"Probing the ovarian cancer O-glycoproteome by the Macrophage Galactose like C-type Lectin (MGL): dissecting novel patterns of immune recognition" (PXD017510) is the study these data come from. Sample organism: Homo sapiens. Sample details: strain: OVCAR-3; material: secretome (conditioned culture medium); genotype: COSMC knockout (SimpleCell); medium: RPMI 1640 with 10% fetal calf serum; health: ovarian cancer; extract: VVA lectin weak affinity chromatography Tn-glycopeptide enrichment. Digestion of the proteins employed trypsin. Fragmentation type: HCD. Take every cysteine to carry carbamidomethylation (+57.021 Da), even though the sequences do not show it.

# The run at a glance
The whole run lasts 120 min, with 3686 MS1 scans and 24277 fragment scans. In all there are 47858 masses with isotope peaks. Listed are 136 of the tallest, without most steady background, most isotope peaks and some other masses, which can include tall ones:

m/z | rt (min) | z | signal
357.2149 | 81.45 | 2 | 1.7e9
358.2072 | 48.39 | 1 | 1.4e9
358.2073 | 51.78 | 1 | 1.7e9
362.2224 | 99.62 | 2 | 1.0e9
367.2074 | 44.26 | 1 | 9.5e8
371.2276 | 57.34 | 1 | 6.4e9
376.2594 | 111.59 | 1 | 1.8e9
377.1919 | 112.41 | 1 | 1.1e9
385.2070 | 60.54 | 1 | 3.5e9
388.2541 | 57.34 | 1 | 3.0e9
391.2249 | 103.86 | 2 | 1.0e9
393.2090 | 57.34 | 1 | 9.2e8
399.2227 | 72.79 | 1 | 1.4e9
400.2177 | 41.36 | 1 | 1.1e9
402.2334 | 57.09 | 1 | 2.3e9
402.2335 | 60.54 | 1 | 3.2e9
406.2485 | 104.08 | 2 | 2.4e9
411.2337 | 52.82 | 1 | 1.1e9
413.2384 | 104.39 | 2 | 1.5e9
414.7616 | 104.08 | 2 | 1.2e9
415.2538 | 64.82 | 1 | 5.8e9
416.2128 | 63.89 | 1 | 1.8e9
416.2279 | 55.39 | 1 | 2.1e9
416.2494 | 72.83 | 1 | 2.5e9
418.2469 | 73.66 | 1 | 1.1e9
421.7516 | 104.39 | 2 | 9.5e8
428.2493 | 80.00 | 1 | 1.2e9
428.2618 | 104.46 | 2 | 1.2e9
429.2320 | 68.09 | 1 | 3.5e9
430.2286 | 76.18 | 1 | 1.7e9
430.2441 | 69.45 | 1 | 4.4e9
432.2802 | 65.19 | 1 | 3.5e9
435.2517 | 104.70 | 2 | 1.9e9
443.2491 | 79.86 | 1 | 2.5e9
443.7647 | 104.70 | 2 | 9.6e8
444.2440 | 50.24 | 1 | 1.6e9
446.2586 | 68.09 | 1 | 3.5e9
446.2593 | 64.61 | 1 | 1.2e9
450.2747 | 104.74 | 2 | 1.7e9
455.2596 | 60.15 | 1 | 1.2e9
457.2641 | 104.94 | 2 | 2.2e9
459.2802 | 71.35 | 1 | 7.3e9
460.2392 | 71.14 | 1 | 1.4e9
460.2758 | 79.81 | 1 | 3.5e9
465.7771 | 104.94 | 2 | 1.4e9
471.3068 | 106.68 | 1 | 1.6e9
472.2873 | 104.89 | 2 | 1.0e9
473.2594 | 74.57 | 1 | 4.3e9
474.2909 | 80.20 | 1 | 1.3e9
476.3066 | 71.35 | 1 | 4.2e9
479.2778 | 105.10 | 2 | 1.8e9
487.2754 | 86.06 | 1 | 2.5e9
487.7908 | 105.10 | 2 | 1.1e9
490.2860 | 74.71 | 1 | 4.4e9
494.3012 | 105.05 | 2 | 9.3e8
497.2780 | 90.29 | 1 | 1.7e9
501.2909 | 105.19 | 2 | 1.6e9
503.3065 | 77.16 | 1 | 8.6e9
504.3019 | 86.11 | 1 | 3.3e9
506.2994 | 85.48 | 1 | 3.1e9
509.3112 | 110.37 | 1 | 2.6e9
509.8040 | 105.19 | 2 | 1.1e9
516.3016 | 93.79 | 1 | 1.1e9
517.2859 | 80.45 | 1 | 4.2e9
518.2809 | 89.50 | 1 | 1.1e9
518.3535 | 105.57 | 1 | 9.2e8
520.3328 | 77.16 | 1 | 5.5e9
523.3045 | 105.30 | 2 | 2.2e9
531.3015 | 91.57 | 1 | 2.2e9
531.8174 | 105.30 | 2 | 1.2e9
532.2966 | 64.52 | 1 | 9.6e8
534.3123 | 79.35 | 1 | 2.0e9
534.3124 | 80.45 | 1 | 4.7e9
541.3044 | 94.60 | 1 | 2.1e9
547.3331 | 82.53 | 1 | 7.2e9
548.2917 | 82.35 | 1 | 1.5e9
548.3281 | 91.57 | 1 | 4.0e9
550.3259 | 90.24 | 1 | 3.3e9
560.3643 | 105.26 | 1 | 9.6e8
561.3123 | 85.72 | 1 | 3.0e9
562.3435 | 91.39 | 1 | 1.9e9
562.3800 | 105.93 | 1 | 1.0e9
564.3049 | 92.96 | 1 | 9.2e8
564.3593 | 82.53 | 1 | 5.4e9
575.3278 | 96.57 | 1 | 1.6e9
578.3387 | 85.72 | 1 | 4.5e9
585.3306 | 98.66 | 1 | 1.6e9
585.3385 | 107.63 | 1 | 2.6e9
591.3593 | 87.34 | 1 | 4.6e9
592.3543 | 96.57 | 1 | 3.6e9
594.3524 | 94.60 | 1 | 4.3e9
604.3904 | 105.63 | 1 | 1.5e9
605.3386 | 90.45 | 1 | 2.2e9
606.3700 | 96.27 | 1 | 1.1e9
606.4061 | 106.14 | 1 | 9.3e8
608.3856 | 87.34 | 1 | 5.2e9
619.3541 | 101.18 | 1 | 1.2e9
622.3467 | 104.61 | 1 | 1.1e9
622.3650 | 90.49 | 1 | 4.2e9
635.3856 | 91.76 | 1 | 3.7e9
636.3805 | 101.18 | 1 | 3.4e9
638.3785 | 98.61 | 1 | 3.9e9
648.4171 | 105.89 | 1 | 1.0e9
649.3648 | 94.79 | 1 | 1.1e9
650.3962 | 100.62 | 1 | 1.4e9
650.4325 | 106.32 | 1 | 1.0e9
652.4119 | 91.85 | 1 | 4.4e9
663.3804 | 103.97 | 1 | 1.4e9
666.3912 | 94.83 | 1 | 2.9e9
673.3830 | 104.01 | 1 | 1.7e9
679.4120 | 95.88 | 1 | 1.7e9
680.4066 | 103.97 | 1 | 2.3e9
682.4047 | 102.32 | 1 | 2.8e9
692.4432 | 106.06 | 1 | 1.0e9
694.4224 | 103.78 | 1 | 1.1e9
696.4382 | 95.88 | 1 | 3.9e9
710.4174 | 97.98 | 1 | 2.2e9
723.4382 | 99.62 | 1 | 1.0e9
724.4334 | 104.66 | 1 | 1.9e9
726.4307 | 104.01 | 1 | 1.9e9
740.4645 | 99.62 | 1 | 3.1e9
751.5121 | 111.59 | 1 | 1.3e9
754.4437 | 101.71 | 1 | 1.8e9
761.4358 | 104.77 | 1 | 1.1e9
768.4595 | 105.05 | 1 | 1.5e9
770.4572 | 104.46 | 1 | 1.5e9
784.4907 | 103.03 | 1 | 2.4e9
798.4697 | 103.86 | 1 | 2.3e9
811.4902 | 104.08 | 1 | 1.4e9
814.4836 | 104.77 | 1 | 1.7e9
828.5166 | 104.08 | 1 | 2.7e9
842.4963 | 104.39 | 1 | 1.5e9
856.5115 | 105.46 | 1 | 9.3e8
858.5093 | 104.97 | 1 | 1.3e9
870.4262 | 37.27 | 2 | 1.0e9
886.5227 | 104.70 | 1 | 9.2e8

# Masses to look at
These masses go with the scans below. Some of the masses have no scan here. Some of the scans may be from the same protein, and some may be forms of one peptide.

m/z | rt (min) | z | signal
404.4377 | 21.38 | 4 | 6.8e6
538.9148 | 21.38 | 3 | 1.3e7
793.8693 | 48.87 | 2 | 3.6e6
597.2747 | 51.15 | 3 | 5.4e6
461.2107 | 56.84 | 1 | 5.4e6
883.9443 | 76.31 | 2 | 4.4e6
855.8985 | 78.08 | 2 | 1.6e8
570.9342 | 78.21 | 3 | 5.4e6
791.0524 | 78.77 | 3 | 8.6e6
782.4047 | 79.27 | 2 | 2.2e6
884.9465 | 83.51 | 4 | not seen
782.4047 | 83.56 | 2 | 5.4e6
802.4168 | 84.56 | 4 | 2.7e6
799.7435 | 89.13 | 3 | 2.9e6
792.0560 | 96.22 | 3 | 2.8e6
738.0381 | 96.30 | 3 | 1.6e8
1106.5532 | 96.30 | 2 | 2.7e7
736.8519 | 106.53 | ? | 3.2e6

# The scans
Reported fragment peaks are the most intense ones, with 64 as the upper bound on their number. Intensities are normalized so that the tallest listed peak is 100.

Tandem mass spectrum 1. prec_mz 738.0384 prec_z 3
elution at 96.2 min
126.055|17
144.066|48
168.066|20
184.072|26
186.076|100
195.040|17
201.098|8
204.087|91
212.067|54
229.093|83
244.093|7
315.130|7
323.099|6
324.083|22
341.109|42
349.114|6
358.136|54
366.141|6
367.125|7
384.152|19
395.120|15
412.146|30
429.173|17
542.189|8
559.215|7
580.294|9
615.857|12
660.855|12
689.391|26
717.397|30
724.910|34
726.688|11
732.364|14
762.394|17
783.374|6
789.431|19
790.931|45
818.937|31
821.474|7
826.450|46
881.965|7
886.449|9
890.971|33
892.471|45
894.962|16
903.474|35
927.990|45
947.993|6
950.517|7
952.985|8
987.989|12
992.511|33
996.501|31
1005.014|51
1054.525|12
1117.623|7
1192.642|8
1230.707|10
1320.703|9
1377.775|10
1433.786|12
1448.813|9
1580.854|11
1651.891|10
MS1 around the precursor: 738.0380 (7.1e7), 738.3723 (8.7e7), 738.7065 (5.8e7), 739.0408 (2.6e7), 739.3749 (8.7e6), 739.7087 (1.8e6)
Ranked matches: no peptide assigned

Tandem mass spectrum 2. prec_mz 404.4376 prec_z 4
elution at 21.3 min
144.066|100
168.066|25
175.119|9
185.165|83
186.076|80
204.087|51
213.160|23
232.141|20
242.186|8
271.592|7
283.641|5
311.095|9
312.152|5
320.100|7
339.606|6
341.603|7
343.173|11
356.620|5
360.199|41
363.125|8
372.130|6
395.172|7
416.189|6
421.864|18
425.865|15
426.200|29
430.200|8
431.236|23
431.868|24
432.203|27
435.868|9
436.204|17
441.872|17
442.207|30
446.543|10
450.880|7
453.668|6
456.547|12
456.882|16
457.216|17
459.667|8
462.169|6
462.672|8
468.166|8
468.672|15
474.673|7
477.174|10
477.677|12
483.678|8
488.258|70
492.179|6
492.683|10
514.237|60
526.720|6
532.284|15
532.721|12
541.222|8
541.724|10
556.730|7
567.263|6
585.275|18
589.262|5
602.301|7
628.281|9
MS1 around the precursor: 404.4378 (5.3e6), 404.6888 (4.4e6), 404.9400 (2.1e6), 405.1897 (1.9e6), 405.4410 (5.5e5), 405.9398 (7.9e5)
Ranked matches: {"MAST(+203.08)S(+203.08)DKGAQGR": 0.15, "MAS(+203.08)T(+203.08)SDKGAQGR": 0.10, "MAS(+203.08)TS(+203.08)DKGAQGR": 0.10}
Identified fragments, taking the likeliest candidate: 488.258 -> y5, 360.199 -> y3, 431.236 -> y4, 232.141 -> y2, 343.173 -> y3-NH3, 175.119 -> y1

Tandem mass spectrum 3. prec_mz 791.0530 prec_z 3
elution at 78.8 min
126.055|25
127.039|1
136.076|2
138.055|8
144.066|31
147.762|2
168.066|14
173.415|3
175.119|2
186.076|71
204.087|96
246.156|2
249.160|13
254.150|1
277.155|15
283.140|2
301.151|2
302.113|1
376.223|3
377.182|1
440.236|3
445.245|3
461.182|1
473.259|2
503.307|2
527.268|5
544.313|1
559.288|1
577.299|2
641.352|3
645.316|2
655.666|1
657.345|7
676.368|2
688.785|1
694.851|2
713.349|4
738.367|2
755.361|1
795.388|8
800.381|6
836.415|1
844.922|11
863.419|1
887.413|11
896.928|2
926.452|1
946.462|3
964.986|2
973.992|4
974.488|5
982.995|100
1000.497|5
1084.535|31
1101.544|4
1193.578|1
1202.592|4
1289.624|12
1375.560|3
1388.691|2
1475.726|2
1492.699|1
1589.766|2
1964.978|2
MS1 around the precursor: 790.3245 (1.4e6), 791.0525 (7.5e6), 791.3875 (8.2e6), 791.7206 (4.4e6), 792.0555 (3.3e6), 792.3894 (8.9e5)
Ranked matches: {"LYVNSVSTTLSSWSGHAR and O-linked sugar of composition HexNAc2 (+406.159 Da), position not fixed by the fragments": 0.90}
Identified fragments: 982.995 -> Y0²⁺, 204.087 -> HexNAc, 186.076 -> HexNAc-H2O, 144.066 -> HexNAc fragment, 277.155 -> b2, 168.066 -> HexNAc-2H2O, 249.160 -> a2, 1289.624 -> y12, 887.413 -> y8, 844.922 -> y16²⁺, 138.055 -> HexNAc fragment, 795.388 -> y15²⁺, 800.381 -> y7, 527.268 -> y5, 1000.497 -> y9, 713.349 -> y6, 1101.544 -> y10, 1202.592 -> y11, 440.236 -> y4, 376.223 -> b3, 1388.691 -> y13, 246.156 -> y2, 1964.978 -> Y0, 136.076 -> immonium Y, 175.119 -> y1, 301.151 -> internal VNS, 676.368 -> b6, 1589.766 -> y15, 577.299 -> b5, 1475.726 -> y14, 738.367 -> y14²⁺, 645.316 -> y12²⁺, 283.140 -> internal VNS-H2O, 694.851 -> y13²⁺, 559.288 -> b5-H2O, 836.415 -> y16-NH3²⁺, 926.452 -> y17²⁺, 655.666 -> Y0³⁺, 377.182 -> internal YVN

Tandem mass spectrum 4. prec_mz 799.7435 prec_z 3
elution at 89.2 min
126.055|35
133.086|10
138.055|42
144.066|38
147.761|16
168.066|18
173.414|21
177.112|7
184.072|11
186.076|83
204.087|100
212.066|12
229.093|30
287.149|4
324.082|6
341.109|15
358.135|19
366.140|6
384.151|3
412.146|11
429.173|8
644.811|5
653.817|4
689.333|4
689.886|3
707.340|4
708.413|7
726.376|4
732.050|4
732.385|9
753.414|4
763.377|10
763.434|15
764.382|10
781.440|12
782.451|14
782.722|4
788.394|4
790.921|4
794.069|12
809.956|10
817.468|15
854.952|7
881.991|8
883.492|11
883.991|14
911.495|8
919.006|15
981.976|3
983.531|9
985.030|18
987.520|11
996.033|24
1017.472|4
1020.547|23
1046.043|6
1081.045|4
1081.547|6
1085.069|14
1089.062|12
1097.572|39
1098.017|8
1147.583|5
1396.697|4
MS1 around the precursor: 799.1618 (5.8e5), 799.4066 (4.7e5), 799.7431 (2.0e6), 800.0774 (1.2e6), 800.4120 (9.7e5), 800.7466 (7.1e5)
Ranked matches: {"NNEAFLQELELKT(+203.08)T(+203.08)RGK": 0.30}
Identified fragments: 229.093 -> b2, 1020.547 -> y14²⁺, 358.135 -> b3, 985.030 -> y13²⁺, 341.109 -> b3-NH3, 1085.069 -> y15²⁺, 212.066 -> b2-NH3, 794.069 -> precursor-NH3³⁺, 412.146 -> b4-NH3, 911.495 -> y12²⁺, 429.173 -> b4, 854.952 -> y11²⁺, 790.921 -> y10²⁺

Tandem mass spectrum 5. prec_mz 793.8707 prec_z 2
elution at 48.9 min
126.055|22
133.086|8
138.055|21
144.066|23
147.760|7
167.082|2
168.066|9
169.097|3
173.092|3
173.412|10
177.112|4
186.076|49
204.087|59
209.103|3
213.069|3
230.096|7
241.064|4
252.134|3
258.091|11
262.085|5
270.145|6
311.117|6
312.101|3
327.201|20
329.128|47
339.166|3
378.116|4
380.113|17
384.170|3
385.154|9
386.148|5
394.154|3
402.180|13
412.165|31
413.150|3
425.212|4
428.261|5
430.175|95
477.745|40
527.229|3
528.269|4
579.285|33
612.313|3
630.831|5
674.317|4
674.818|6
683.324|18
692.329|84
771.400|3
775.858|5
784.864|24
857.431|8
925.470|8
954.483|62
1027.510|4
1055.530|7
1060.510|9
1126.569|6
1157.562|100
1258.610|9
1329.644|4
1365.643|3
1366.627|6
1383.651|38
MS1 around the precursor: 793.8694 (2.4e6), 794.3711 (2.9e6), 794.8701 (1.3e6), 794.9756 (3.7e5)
Ranked matches: {"CPATPPTCAPGVR + O-linked sugar of composition HexNAc1 (+203.079 Da) (site open)": 0.90}
Identified fragments: 430.175 -> b4, 692.329 -> Y0²⁺, 954.483 -> y9, 204.087 -> HexNAc, 186.076 -> HexNAc-H2O, 329.128 -> b3, 477.745 -> y9²⁺, 1383.651 -> Y0, 412.165 -> b4-H2O, 144.066 -> HexNAc fragment, 138.055 -> HexNAc fragment, 402.180 -> a4, 258.091 -> b2, 168.066 -> HexNAc-2H2O, 857.431 -> y8, 230.096 -> a2, 1055.530 -> y10, 311.117 -> b3-H2O, 1126.569 -> y11, 270.145 -> internal PAT, 262.085 -> internal TC, 386.148 -> internal CAPG, 428.261 -> y4, 528.269 -> y10²⁺, 612.313 -> y12²⁺, 252.134 -> internal PAT-H2O, 527.229 -> b5, 169.097 -> internal PA, 173.092 -> internal AT

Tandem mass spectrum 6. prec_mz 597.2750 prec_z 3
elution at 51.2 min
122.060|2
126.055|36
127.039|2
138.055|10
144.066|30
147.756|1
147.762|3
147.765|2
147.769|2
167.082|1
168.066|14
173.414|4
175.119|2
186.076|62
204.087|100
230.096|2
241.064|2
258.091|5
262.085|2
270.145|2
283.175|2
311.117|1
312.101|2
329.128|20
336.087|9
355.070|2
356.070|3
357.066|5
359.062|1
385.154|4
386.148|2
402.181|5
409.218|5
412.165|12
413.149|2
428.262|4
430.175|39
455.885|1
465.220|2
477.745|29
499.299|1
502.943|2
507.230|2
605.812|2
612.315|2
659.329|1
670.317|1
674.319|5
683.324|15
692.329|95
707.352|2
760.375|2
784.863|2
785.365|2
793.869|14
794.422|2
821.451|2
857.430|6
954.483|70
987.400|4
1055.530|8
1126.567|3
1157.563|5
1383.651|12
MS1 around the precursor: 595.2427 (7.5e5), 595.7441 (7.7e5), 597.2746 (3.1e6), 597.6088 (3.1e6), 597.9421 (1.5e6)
Ranked matches: {"CPATPPTCAPGVR, carrying O-linked sugar of composition HexNAc2 (+406.159 Da) at an undetermined site": 0.90}
Identified fragments: 204.087 -> HexNAc, 692.329 -> Y0²⁺, 954.483 -> y9, 186.076 -> HexNAc-H2O, 430.175 -> b4, 144.066 -> HexNAc fragment, 477.745 -> y9²⁺, 329.128 -> b3, 793.869 -> Y1²⁺, 168.066 -> HexNAc-2H2O, 1383.651 -> Y0, 412.165 -> b4-H2O, 138.055 -> HexNAc fragment, 1055.530 -> y10, 857.430 -> y8, 402.181 -> a4, 258.091 -> b2, 428.262 -> y4, 1126.567 -> y11, 760.375 -> y7, 230.096 -> a2, 270.145 -> internal PAT, 262.085 -> internal TC, 175.119 -> y1, 386.148 -> internal CAPG, 612.315 -> y12²⁺, 311.117 -> b3-H2O, 659.329 -> y6, 499.299 -> y5

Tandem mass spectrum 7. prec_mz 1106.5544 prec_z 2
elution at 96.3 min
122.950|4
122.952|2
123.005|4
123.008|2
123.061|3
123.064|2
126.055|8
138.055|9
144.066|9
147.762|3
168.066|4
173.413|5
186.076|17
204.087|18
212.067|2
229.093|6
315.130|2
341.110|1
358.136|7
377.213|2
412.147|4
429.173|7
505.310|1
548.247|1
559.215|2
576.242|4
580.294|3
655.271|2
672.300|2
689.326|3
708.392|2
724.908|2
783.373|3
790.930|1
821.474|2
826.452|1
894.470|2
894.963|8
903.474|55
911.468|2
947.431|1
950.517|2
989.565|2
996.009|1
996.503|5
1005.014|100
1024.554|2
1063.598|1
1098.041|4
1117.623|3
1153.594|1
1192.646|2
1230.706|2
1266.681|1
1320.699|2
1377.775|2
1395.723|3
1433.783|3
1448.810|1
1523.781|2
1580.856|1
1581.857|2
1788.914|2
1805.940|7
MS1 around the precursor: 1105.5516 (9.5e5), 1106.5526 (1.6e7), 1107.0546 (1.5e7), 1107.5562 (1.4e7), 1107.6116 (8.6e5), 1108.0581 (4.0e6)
Ranked matches: {"NNEAFLQELELKT(+203.08)T(+203.08)R": 0.80}
Identified fragments: 429.173 -> b4, 358.136 -> b3, 229.093 -> b2, 1098.041 -> precursor-NH3²⁺, 412.147 -> b4-NH3, 576.242 -> b5, 783.373 -> y3, 689.326 -> b6, 1395.723 -> y8, 1024.554 -> y5, 559.215 -> b5-NH3, 911.468 -> y4, 212.067 -> b2-NH3, 1523.781 -> y9, 672.300 -> b6-NH3, 1266.681 -> y7, 341.110 -> b3-NH3, 1153.594 -> y6, 548.247 -> a5

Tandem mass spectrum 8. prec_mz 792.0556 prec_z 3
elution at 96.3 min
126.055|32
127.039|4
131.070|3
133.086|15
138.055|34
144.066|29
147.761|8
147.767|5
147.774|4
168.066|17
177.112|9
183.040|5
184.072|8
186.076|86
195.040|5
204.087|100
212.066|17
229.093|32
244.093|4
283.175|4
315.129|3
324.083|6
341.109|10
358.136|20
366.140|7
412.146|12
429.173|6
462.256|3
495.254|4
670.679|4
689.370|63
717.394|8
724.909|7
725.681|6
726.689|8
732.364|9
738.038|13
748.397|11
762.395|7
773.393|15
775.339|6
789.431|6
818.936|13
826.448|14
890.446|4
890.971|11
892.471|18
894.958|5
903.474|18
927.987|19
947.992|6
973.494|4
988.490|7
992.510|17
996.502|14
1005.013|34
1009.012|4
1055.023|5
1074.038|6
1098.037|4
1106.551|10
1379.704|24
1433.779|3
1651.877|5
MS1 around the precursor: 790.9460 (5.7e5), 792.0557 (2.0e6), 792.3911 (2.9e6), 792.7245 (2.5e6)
Ranked matches: no peptide assigned

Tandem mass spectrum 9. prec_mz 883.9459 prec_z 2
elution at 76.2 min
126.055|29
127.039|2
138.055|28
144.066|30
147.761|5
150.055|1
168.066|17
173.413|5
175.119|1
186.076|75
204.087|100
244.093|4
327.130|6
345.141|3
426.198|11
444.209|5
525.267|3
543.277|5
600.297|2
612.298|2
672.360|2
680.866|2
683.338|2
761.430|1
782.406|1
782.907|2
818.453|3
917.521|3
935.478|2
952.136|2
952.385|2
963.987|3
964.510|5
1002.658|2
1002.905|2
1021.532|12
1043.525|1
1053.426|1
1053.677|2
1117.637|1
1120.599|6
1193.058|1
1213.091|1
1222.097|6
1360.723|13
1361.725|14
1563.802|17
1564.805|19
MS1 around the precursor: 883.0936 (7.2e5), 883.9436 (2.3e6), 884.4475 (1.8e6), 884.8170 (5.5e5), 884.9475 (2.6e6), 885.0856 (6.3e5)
Ranked matches: {"DQT(+406.16)VVGPALAAYR": 0.90}
Identified fragments: 204.087 -> HexNAc, 186.076 -> HexNAc-H2O, 144.066 -> HexNAc fragment, 138.055 -> HexNAc fragment, 1564.805 -> Y1+i, 168.066 -> HexNAc-2H2O, 1563.802 -> Y1, 1361.725 -> Y0+i, 1360.723 -> Y0, 426.198 -> b4-H2O, 327.130 -> b3-H2O, 543.277 -> b5, 444.209 -> b4, 244.093 -> b2, 525.267 -> b5-H2O, 818.453 -> y8, 345.141 -> b3, 917.521 -> y9, 680.866 -> Y0²⁺, 935.478 -> b10-NH3, 600.297 -> b6, 175.119 -> y1, 761.430 -> y7, 782.406 -> Y1²⁺, 1117.637 -> y11

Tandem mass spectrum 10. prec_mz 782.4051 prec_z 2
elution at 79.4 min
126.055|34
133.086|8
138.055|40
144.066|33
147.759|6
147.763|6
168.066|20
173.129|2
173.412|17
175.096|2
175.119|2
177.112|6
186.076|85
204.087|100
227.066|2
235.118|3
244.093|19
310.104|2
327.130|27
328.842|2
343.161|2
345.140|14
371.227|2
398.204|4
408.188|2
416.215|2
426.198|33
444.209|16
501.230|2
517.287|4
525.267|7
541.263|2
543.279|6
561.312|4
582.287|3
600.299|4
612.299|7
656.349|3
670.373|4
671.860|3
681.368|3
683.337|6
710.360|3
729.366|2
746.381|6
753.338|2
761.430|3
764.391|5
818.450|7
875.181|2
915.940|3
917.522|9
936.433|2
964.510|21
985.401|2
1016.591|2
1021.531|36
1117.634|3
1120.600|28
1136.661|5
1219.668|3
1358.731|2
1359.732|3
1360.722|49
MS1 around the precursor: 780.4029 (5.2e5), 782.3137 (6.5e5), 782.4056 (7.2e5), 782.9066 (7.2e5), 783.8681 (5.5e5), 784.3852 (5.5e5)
Ranked matches: {"DQT(+203.08)VVGPALAAYR": 0.90}
Identified fragments: 204.087 -> HexNAc, 186.076 -> HexNAc-H2O, 1360.722 -> Y0, 138.055 -> HexNAc fragment, 426.198 -> b4-H2O, 144.066 -> HexNAc fragment, 327.130 -> b3-H2O, 168.066 -> HexNAc-2H2O, 244.093 -> b2, 444.209 -> b4, 345.140 -> b3, 917.522 -> y9, 818.450 -> y8, 525.267 -> b5-H2O, 543.279 -> b5, 600.299 -> b6, 582.287 -> b6-H2O, 1117.634 -> y11, 761.430 -> y7, 175.119 -> y1, 227.066 -> b2-NH3, 416.215 -> a4, 1016.591 -> y10

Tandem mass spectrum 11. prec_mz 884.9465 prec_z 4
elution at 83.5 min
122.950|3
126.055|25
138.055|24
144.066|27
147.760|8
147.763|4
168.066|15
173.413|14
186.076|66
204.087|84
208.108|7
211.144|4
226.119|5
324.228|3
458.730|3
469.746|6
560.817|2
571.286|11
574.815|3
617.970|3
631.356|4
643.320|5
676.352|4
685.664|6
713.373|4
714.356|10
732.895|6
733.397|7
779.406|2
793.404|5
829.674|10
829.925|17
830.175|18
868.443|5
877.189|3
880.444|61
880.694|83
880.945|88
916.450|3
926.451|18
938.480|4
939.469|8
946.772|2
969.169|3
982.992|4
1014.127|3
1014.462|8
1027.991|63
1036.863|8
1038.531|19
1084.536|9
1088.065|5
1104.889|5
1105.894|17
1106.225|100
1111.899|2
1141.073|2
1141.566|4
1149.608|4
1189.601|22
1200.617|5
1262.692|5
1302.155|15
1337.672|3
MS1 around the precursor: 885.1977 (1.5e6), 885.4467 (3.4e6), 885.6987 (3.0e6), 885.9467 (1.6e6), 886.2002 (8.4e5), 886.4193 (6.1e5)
Ranked matches: {"QPPVT(+203.08)HAPQPLLPGS(+203.08)VRPLPCGPQEAACR": 0.35}
Identified fragments: 880.945 -> precursor-NH3⁴⁺+i, 880.694 -> precursor-NH3⁴⁺, 1027.991 -> y17²⁺, 880.444 -> precursor-H2O⁴⁺, 1189.601 -> y20²⁺, 1302.155 -> y22²⁺, 571.286 -> b9-H2O²⁺, 1084.536 -> y18²⁺, 733.397 -> b12-H2O²⁺+i, 208.108 -> b2-H2O, 685.664 -> y17³⁺, 732.895 -> b12-H2O²⁺, 868.443 -> y22³⁺, 793.404 -> y20³⁺, 226.119 -> b2, 676.352 -> b11-H2O²⁺, 1141.566 -> b9-H2O, 916.450 -> b7-H2O, 1337.672 -> y23²⁺, 458.730 -> b7-H2O²⁺, 324.228 -> internal PLL, 1141.073 -> y19²⁺

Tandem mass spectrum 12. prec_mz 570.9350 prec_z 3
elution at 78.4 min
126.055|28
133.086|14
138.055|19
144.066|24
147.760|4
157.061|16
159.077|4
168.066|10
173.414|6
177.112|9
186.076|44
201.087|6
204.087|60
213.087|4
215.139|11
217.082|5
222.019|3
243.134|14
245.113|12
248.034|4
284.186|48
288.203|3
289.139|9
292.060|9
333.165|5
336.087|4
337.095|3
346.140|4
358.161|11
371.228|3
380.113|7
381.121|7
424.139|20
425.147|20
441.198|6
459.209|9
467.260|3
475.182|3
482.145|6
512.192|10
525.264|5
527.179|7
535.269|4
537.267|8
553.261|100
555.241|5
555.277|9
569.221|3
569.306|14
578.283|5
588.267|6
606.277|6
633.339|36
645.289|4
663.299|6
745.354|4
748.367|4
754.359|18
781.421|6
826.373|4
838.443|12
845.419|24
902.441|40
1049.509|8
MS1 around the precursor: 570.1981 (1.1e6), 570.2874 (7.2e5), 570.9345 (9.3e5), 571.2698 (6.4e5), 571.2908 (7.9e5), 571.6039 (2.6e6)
Ranked matches: {"LEDTFGPDPTM(+15.99)IR, carrying O-linked sugar of composition HexNAc1 (+203.079 Da) at an undetermined site": 0.90}
Identified fragments: 204.087 -> HexNAc, 186.076 -> HexNAc-H2O, 902.441 -> y8, 633.339 -> y5, 845.419 -> y7, 144.066 -> HexNAc fragment, 138.055 -> HexNAc fragment, 754.359 -> Y0²⁺, 243.134 -> b2, 838.443 -> y8-CH4SO, 215.139 -> a2, 358.161 -> b3, 168.066 -> HexNAc-2H2O, 459.209 -> b4, 1049.509 -> y9, 781.421 -> y7-CH4SO, 606.277 -> b5, 588.267 -> b5-H2O, 441.198 -> b4-H2O, 663.299 -> b6, 578.283 -> a5, 217.082 -> internal DT, 645.289 -> b6-H2O, 213.087 -> internal PD, 748.367 -> y6, 288.203 -> y2

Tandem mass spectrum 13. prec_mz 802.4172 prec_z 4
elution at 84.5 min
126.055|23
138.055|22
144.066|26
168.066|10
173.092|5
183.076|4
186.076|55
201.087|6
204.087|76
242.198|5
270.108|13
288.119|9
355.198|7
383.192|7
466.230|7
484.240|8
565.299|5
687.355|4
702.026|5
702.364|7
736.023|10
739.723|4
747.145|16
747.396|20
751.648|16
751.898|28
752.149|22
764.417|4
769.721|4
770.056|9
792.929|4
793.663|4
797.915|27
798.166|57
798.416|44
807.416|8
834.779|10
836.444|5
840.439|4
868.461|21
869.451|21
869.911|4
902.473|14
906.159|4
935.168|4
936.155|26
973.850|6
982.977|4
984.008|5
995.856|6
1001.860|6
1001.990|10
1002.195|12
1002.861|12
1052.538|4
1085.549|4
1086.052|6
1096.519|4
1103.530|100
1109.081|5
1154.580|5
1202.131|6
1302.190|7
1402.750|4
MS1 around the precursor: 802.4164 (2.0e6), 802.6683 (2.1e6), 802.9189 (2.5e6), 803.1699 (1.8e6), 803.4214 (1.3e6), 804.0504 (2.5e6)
Ranked matches: no confident match

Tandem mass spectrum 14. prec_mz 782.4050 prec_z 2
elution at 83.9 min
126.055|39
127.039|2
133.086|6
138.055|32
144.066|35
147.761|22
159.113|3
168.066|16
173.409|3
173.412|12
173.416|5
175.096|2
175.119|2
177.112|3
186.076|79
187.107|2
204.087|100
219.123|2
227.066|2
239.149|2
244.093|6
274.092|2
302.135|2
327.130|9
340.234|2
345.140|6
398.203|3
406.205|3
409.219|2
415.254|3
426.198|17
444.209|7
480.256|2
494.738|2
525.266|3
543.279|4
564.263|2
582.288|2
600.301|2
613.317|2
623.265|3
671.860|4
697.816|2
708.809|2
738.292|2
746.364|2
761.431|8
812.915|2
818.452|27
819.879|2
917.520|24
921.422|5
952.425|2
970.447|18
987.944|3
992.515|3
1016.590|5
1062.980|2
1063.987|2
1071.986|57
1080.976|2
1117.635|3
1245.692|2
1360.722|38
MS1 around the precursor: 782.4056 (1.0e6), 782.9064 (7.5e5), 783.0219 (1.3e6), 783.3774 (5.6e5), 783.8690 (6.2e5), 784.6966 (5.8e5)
Ranked matches: {"DQT(+203.08)VVGPALAAYR": 0.90}
Identified fragments: 204.087 -> HexNAc, 186.076 -> HexNAc-H2O, 1360.722 -> Y0, 144.066 -> HexNAc fragment, 138.055 -> HexNAc fragment, 818.452 -> y8, 917.520 -> y9, 426.198 -> b4-H2O, 168.066 -> HexNAc-2H2O, 327.130 -> b3-H2O, 761.431 -> y7, 444.209 -> b4, 244.093 -> b2, 345.140 -> b3, 1016.590 -> y10, 543.279 -> b5, 1117.635 -> y11, 525.266 -> b5-H2O, 1245.692 -> y12, 600.301 -> b6, 582.288 -> b6-H2O, 409.219 -> y3, 227.066 -> b2-NH3, 175.119 -> y1, 480.256 -> y4

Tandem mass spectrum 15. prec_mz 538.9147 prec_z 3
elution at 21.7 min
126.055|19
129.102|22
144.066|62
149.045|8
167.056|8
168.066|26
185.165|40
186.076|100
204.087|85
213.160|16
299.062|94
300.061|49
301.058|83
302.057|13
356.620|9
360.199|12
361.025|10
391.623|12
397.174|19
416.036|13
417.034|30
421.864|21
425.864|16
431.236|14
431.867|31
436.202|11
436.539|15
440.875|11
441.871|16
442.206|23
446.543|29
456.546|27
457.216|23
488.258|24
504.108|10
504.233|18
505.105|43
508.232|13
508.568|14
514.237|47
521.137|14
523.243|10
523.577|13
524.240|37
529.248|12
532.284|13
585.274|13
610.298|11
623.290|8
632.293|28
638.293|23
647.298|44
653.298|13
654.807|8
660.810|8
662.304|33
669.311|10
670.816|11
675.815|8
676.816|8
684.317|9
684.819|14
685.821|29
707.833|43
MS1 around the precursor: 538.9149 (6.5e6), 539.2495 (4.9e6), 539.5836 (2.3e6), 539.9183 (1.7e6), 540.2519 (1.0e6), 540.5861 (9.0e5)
Ranked matches: {"MAST(+203.08)S(+203.08)DKGAQGR": 0.10, "MAS(+203.08)TS(+203.08)DKGAQGR": 0.10, "MAS(+203.08)T(+203.08)SDKGAQGR": 0.10}
Identified fragments, taking the likeliest candidate: 488.258 -> y5, 431.236 -> y4, 360.199 -> y3, 654.807 -> y9-NH3²⁺

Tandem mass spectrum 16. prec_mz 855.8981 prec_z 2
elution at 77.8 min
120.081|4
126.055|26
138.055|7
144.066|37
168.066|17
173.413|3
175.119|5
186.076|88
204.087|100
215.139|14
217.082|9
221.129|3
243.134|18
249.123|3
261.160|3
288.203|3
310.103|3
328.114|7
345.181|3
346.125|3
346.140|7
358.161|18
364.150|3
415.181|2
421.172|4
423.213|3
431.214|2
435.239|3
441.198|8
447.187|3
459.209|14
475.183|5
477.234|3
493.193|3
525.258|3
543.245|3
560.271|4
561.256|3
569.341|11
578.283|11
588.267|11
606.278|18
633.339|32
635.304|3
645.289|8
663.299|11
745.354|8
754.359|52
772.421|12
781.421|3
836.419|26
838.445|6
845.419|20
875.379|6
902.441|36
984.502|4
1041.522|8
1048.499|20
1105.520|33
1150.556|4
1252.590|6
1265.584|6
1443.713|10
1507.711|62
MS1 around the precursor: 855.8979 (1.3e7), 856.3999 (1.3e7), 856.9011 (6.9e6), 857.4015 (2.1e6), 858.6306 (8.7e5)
Ranked matches: {"LEDTFGPDPTM(+15.99)IR and O-linked sugar of composition HexNAc1 (+203.079 Da), position not fixed by the fragments": 0.90}
Identified fragments: 204.087 -> HexNAc, 186.076 -> HexNAc-H2O, 1507.711 -> Y0, 754.359 -> Y0²⁺, 144.066 -> HexNAc fragment, 902.441 -> y8, 633.339 -> y5, 845.419 -> y7, 606.278 -> b5, 243.134 -> b2, 358.161 -> b3, 168.066 -> HexNAc-2H2O, 215.139 -> a2, 459.209 -> b4, 663.299 -> b6, 588.267 -> b5-H2O, 578.283 -> a5, 569.341 -> y5-CH4SO, 217.082 -> internal DT, 645.289 -> b6-H2O, 441.198 -> b4-H2O, 138.055 -> HexNAc fragment, 328.114 -> internal EDT-H2O, 346.140 -> internal DTF-H2O, 1265.584 -> y11, 838.445 -> y8-CH4SO, 875.379 -> b8, 175.119 -> y1, 1150.556 -> y10, 120.081 -> immonium F, 421.172 -> internal DTFG, 525.258 -> y9²⁺, 364.150 -> internal DTF, 346.125 -> internal EDT, 435.239 -> y3, 288.203 -> y2, 781.421 -> y7-CH4SO, 221.129 -> internal TF-CO, 493.193 -> internal EDTF, 423.213 -> y7²⁺, 635.304 -> a6, 249.123 -> internal TF, 431.214 -> a4

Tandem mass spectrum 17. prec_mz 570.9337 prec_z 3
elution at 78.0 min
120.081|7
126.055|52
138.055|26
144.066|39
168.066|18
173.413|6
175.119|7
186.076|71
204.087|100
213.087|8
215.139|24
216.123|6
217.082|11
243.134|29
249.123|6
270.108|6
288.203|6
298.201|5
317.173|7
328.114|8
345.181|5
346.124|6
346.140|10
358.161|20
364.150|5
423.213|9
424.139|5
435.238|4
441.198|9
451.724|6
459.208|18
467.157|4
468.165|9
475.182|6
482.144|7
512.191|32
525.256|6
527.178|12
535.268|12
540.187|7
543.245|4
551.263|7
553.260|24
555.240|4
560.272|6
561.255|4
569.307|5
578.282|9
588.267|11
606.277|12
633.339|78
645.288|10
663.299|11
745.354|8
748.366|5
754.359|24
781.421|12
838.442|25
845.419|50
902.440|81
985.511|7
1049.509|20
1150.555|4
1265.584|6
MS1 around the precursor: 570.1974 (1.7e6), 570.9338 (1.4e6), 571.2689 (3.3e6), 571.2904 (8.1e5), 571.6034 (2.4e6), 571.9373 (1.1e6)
Ranked matches: {"LEDTFGPDPTM(+15.99)IR, carrying O-linked sugar of composition HexNAc1 (+203.079 Da) at an undetermined site": 0.90}
Identified fragments: 204.087 -> HexNAc, 902.440 -> y8, 633.339 -> y5, 186.076 -> HexNAc-H2O, 845.419 -> y7, 144.066 -> HexNAc fragment, 243.134 -> b2, 138.055 -> HexNAc fragment, 838.442 -> y8-CH4SO, 754.359 -> Y0²⁺, 215.139 -> a2, 1049.509 -> y9, 358.161 -> b3, 459.208 -> b4, 168.066 -> HexNAc-2H2O, 606.277 -> b5, 781.421 -> y7-CH4SO, 663.299 -> b6, 217.082 -> internal DT, 588.267 -> b5-H2O, 346.140 -> internal DTF-H2O, 645.288 -> b6-H2O, 423.213 -> y7²⁺, 441.198 -> b4-H2O, 578.282 -> a5, 213.087 -> internal PD, 328.114 -> internal EDT-H2O, 120.081 -> immonium F, 985.511 -> y9-CH4SO, 317.173 -> y5²⁺, 175.119 -> y1, 451.724 -> y8²⁺, 1265.584 -> y11, 288.203 -> y2, 270.108 -> internal GPD, 249.123 -> internal TF, 346.124 -> internal EDT, 525.256 -> y9²⁺, 364.150 -> internal DTF, 748.366 -> y6, 1150.555 -> y10, 435.238 -> y3

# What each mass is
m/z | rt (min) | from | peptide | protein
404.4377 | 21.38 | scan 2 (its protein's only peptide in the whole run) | MAST(+203.08)S(+203.08)DKGAQGR (only a guess) | LRIF1, if the peptide is right (rests on one peptide)
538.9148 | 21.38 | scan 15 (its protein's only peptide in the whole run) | MAST(+203.08)S(+203.08)DKGAQGR (only a guess) | LRIF1, if the peptide is right (rests on one peptide)
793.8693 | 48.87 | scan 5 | CPATPPTCAPGVR with O-linked sugar of composition HexNAc1 (+203.079 Da) (unlocalised) | CCN3
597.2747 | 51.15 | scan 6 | CPATPPTCAPGVR + O-linked sugar of composition HexNAc2 (+406.159 Da) (site open) | CCN3
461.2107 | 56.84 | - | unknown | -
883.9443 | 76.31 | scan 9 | DQT(+406.16)VVGPALAAYR | CCN2
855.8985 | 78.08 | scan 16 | LEDTFGPDPTM(+15.99)IR + O-linked sugar of composition HexNAc1 (+203.079 Da) (site open) | CCN2
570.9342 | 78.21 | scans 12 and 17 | LEDTFGPDPTM(+15.99)IR and O-linked sugar of composition HexNAc1 (+203.079 Da), position not fixed by the fragments | CCN2
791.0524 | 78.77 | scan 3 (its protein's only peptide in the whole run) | LYVNSVSTTLSSWSGHAR plus O-linked sugar of composition HexNAc2 (+406.159 Da), site not determined | NRG2 (rests on one peptide)
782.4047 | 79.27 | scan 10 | DQT(+203.08)VVGPALAAYR | CCN2
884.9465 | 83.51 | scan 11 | QPPVT(+203.08)HAPQPLLPGS(+203.08)VRPLPCGPQEAACR (only a guess) | HSPG2, if the peptide is right
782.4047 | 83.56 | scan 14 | DQT(+203.08)VVGPALAAYR | CCN2
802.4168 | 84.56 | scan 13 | unknown | -
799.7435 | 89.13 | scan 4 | NNEAFLQELELKT(+203.08)T(+203.08)RGK (only a guess) | CCN3, if the peptide is right
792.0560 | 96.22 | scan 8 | unknown | -
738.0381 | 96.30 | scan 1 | unknown | -
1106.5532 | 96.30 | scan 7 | NNEAFLQELELKT(+203.08)T(+203.08)R (uncertain) | CCN3, if the peptide is right
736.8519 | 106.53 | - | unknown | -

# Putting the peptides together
- Scans 9, 10, 12, 14, 16 and 17: 2 peptides of CCN family member 2 (CCN2, P29279). These scans cover residues 171-196 of its 349 residues.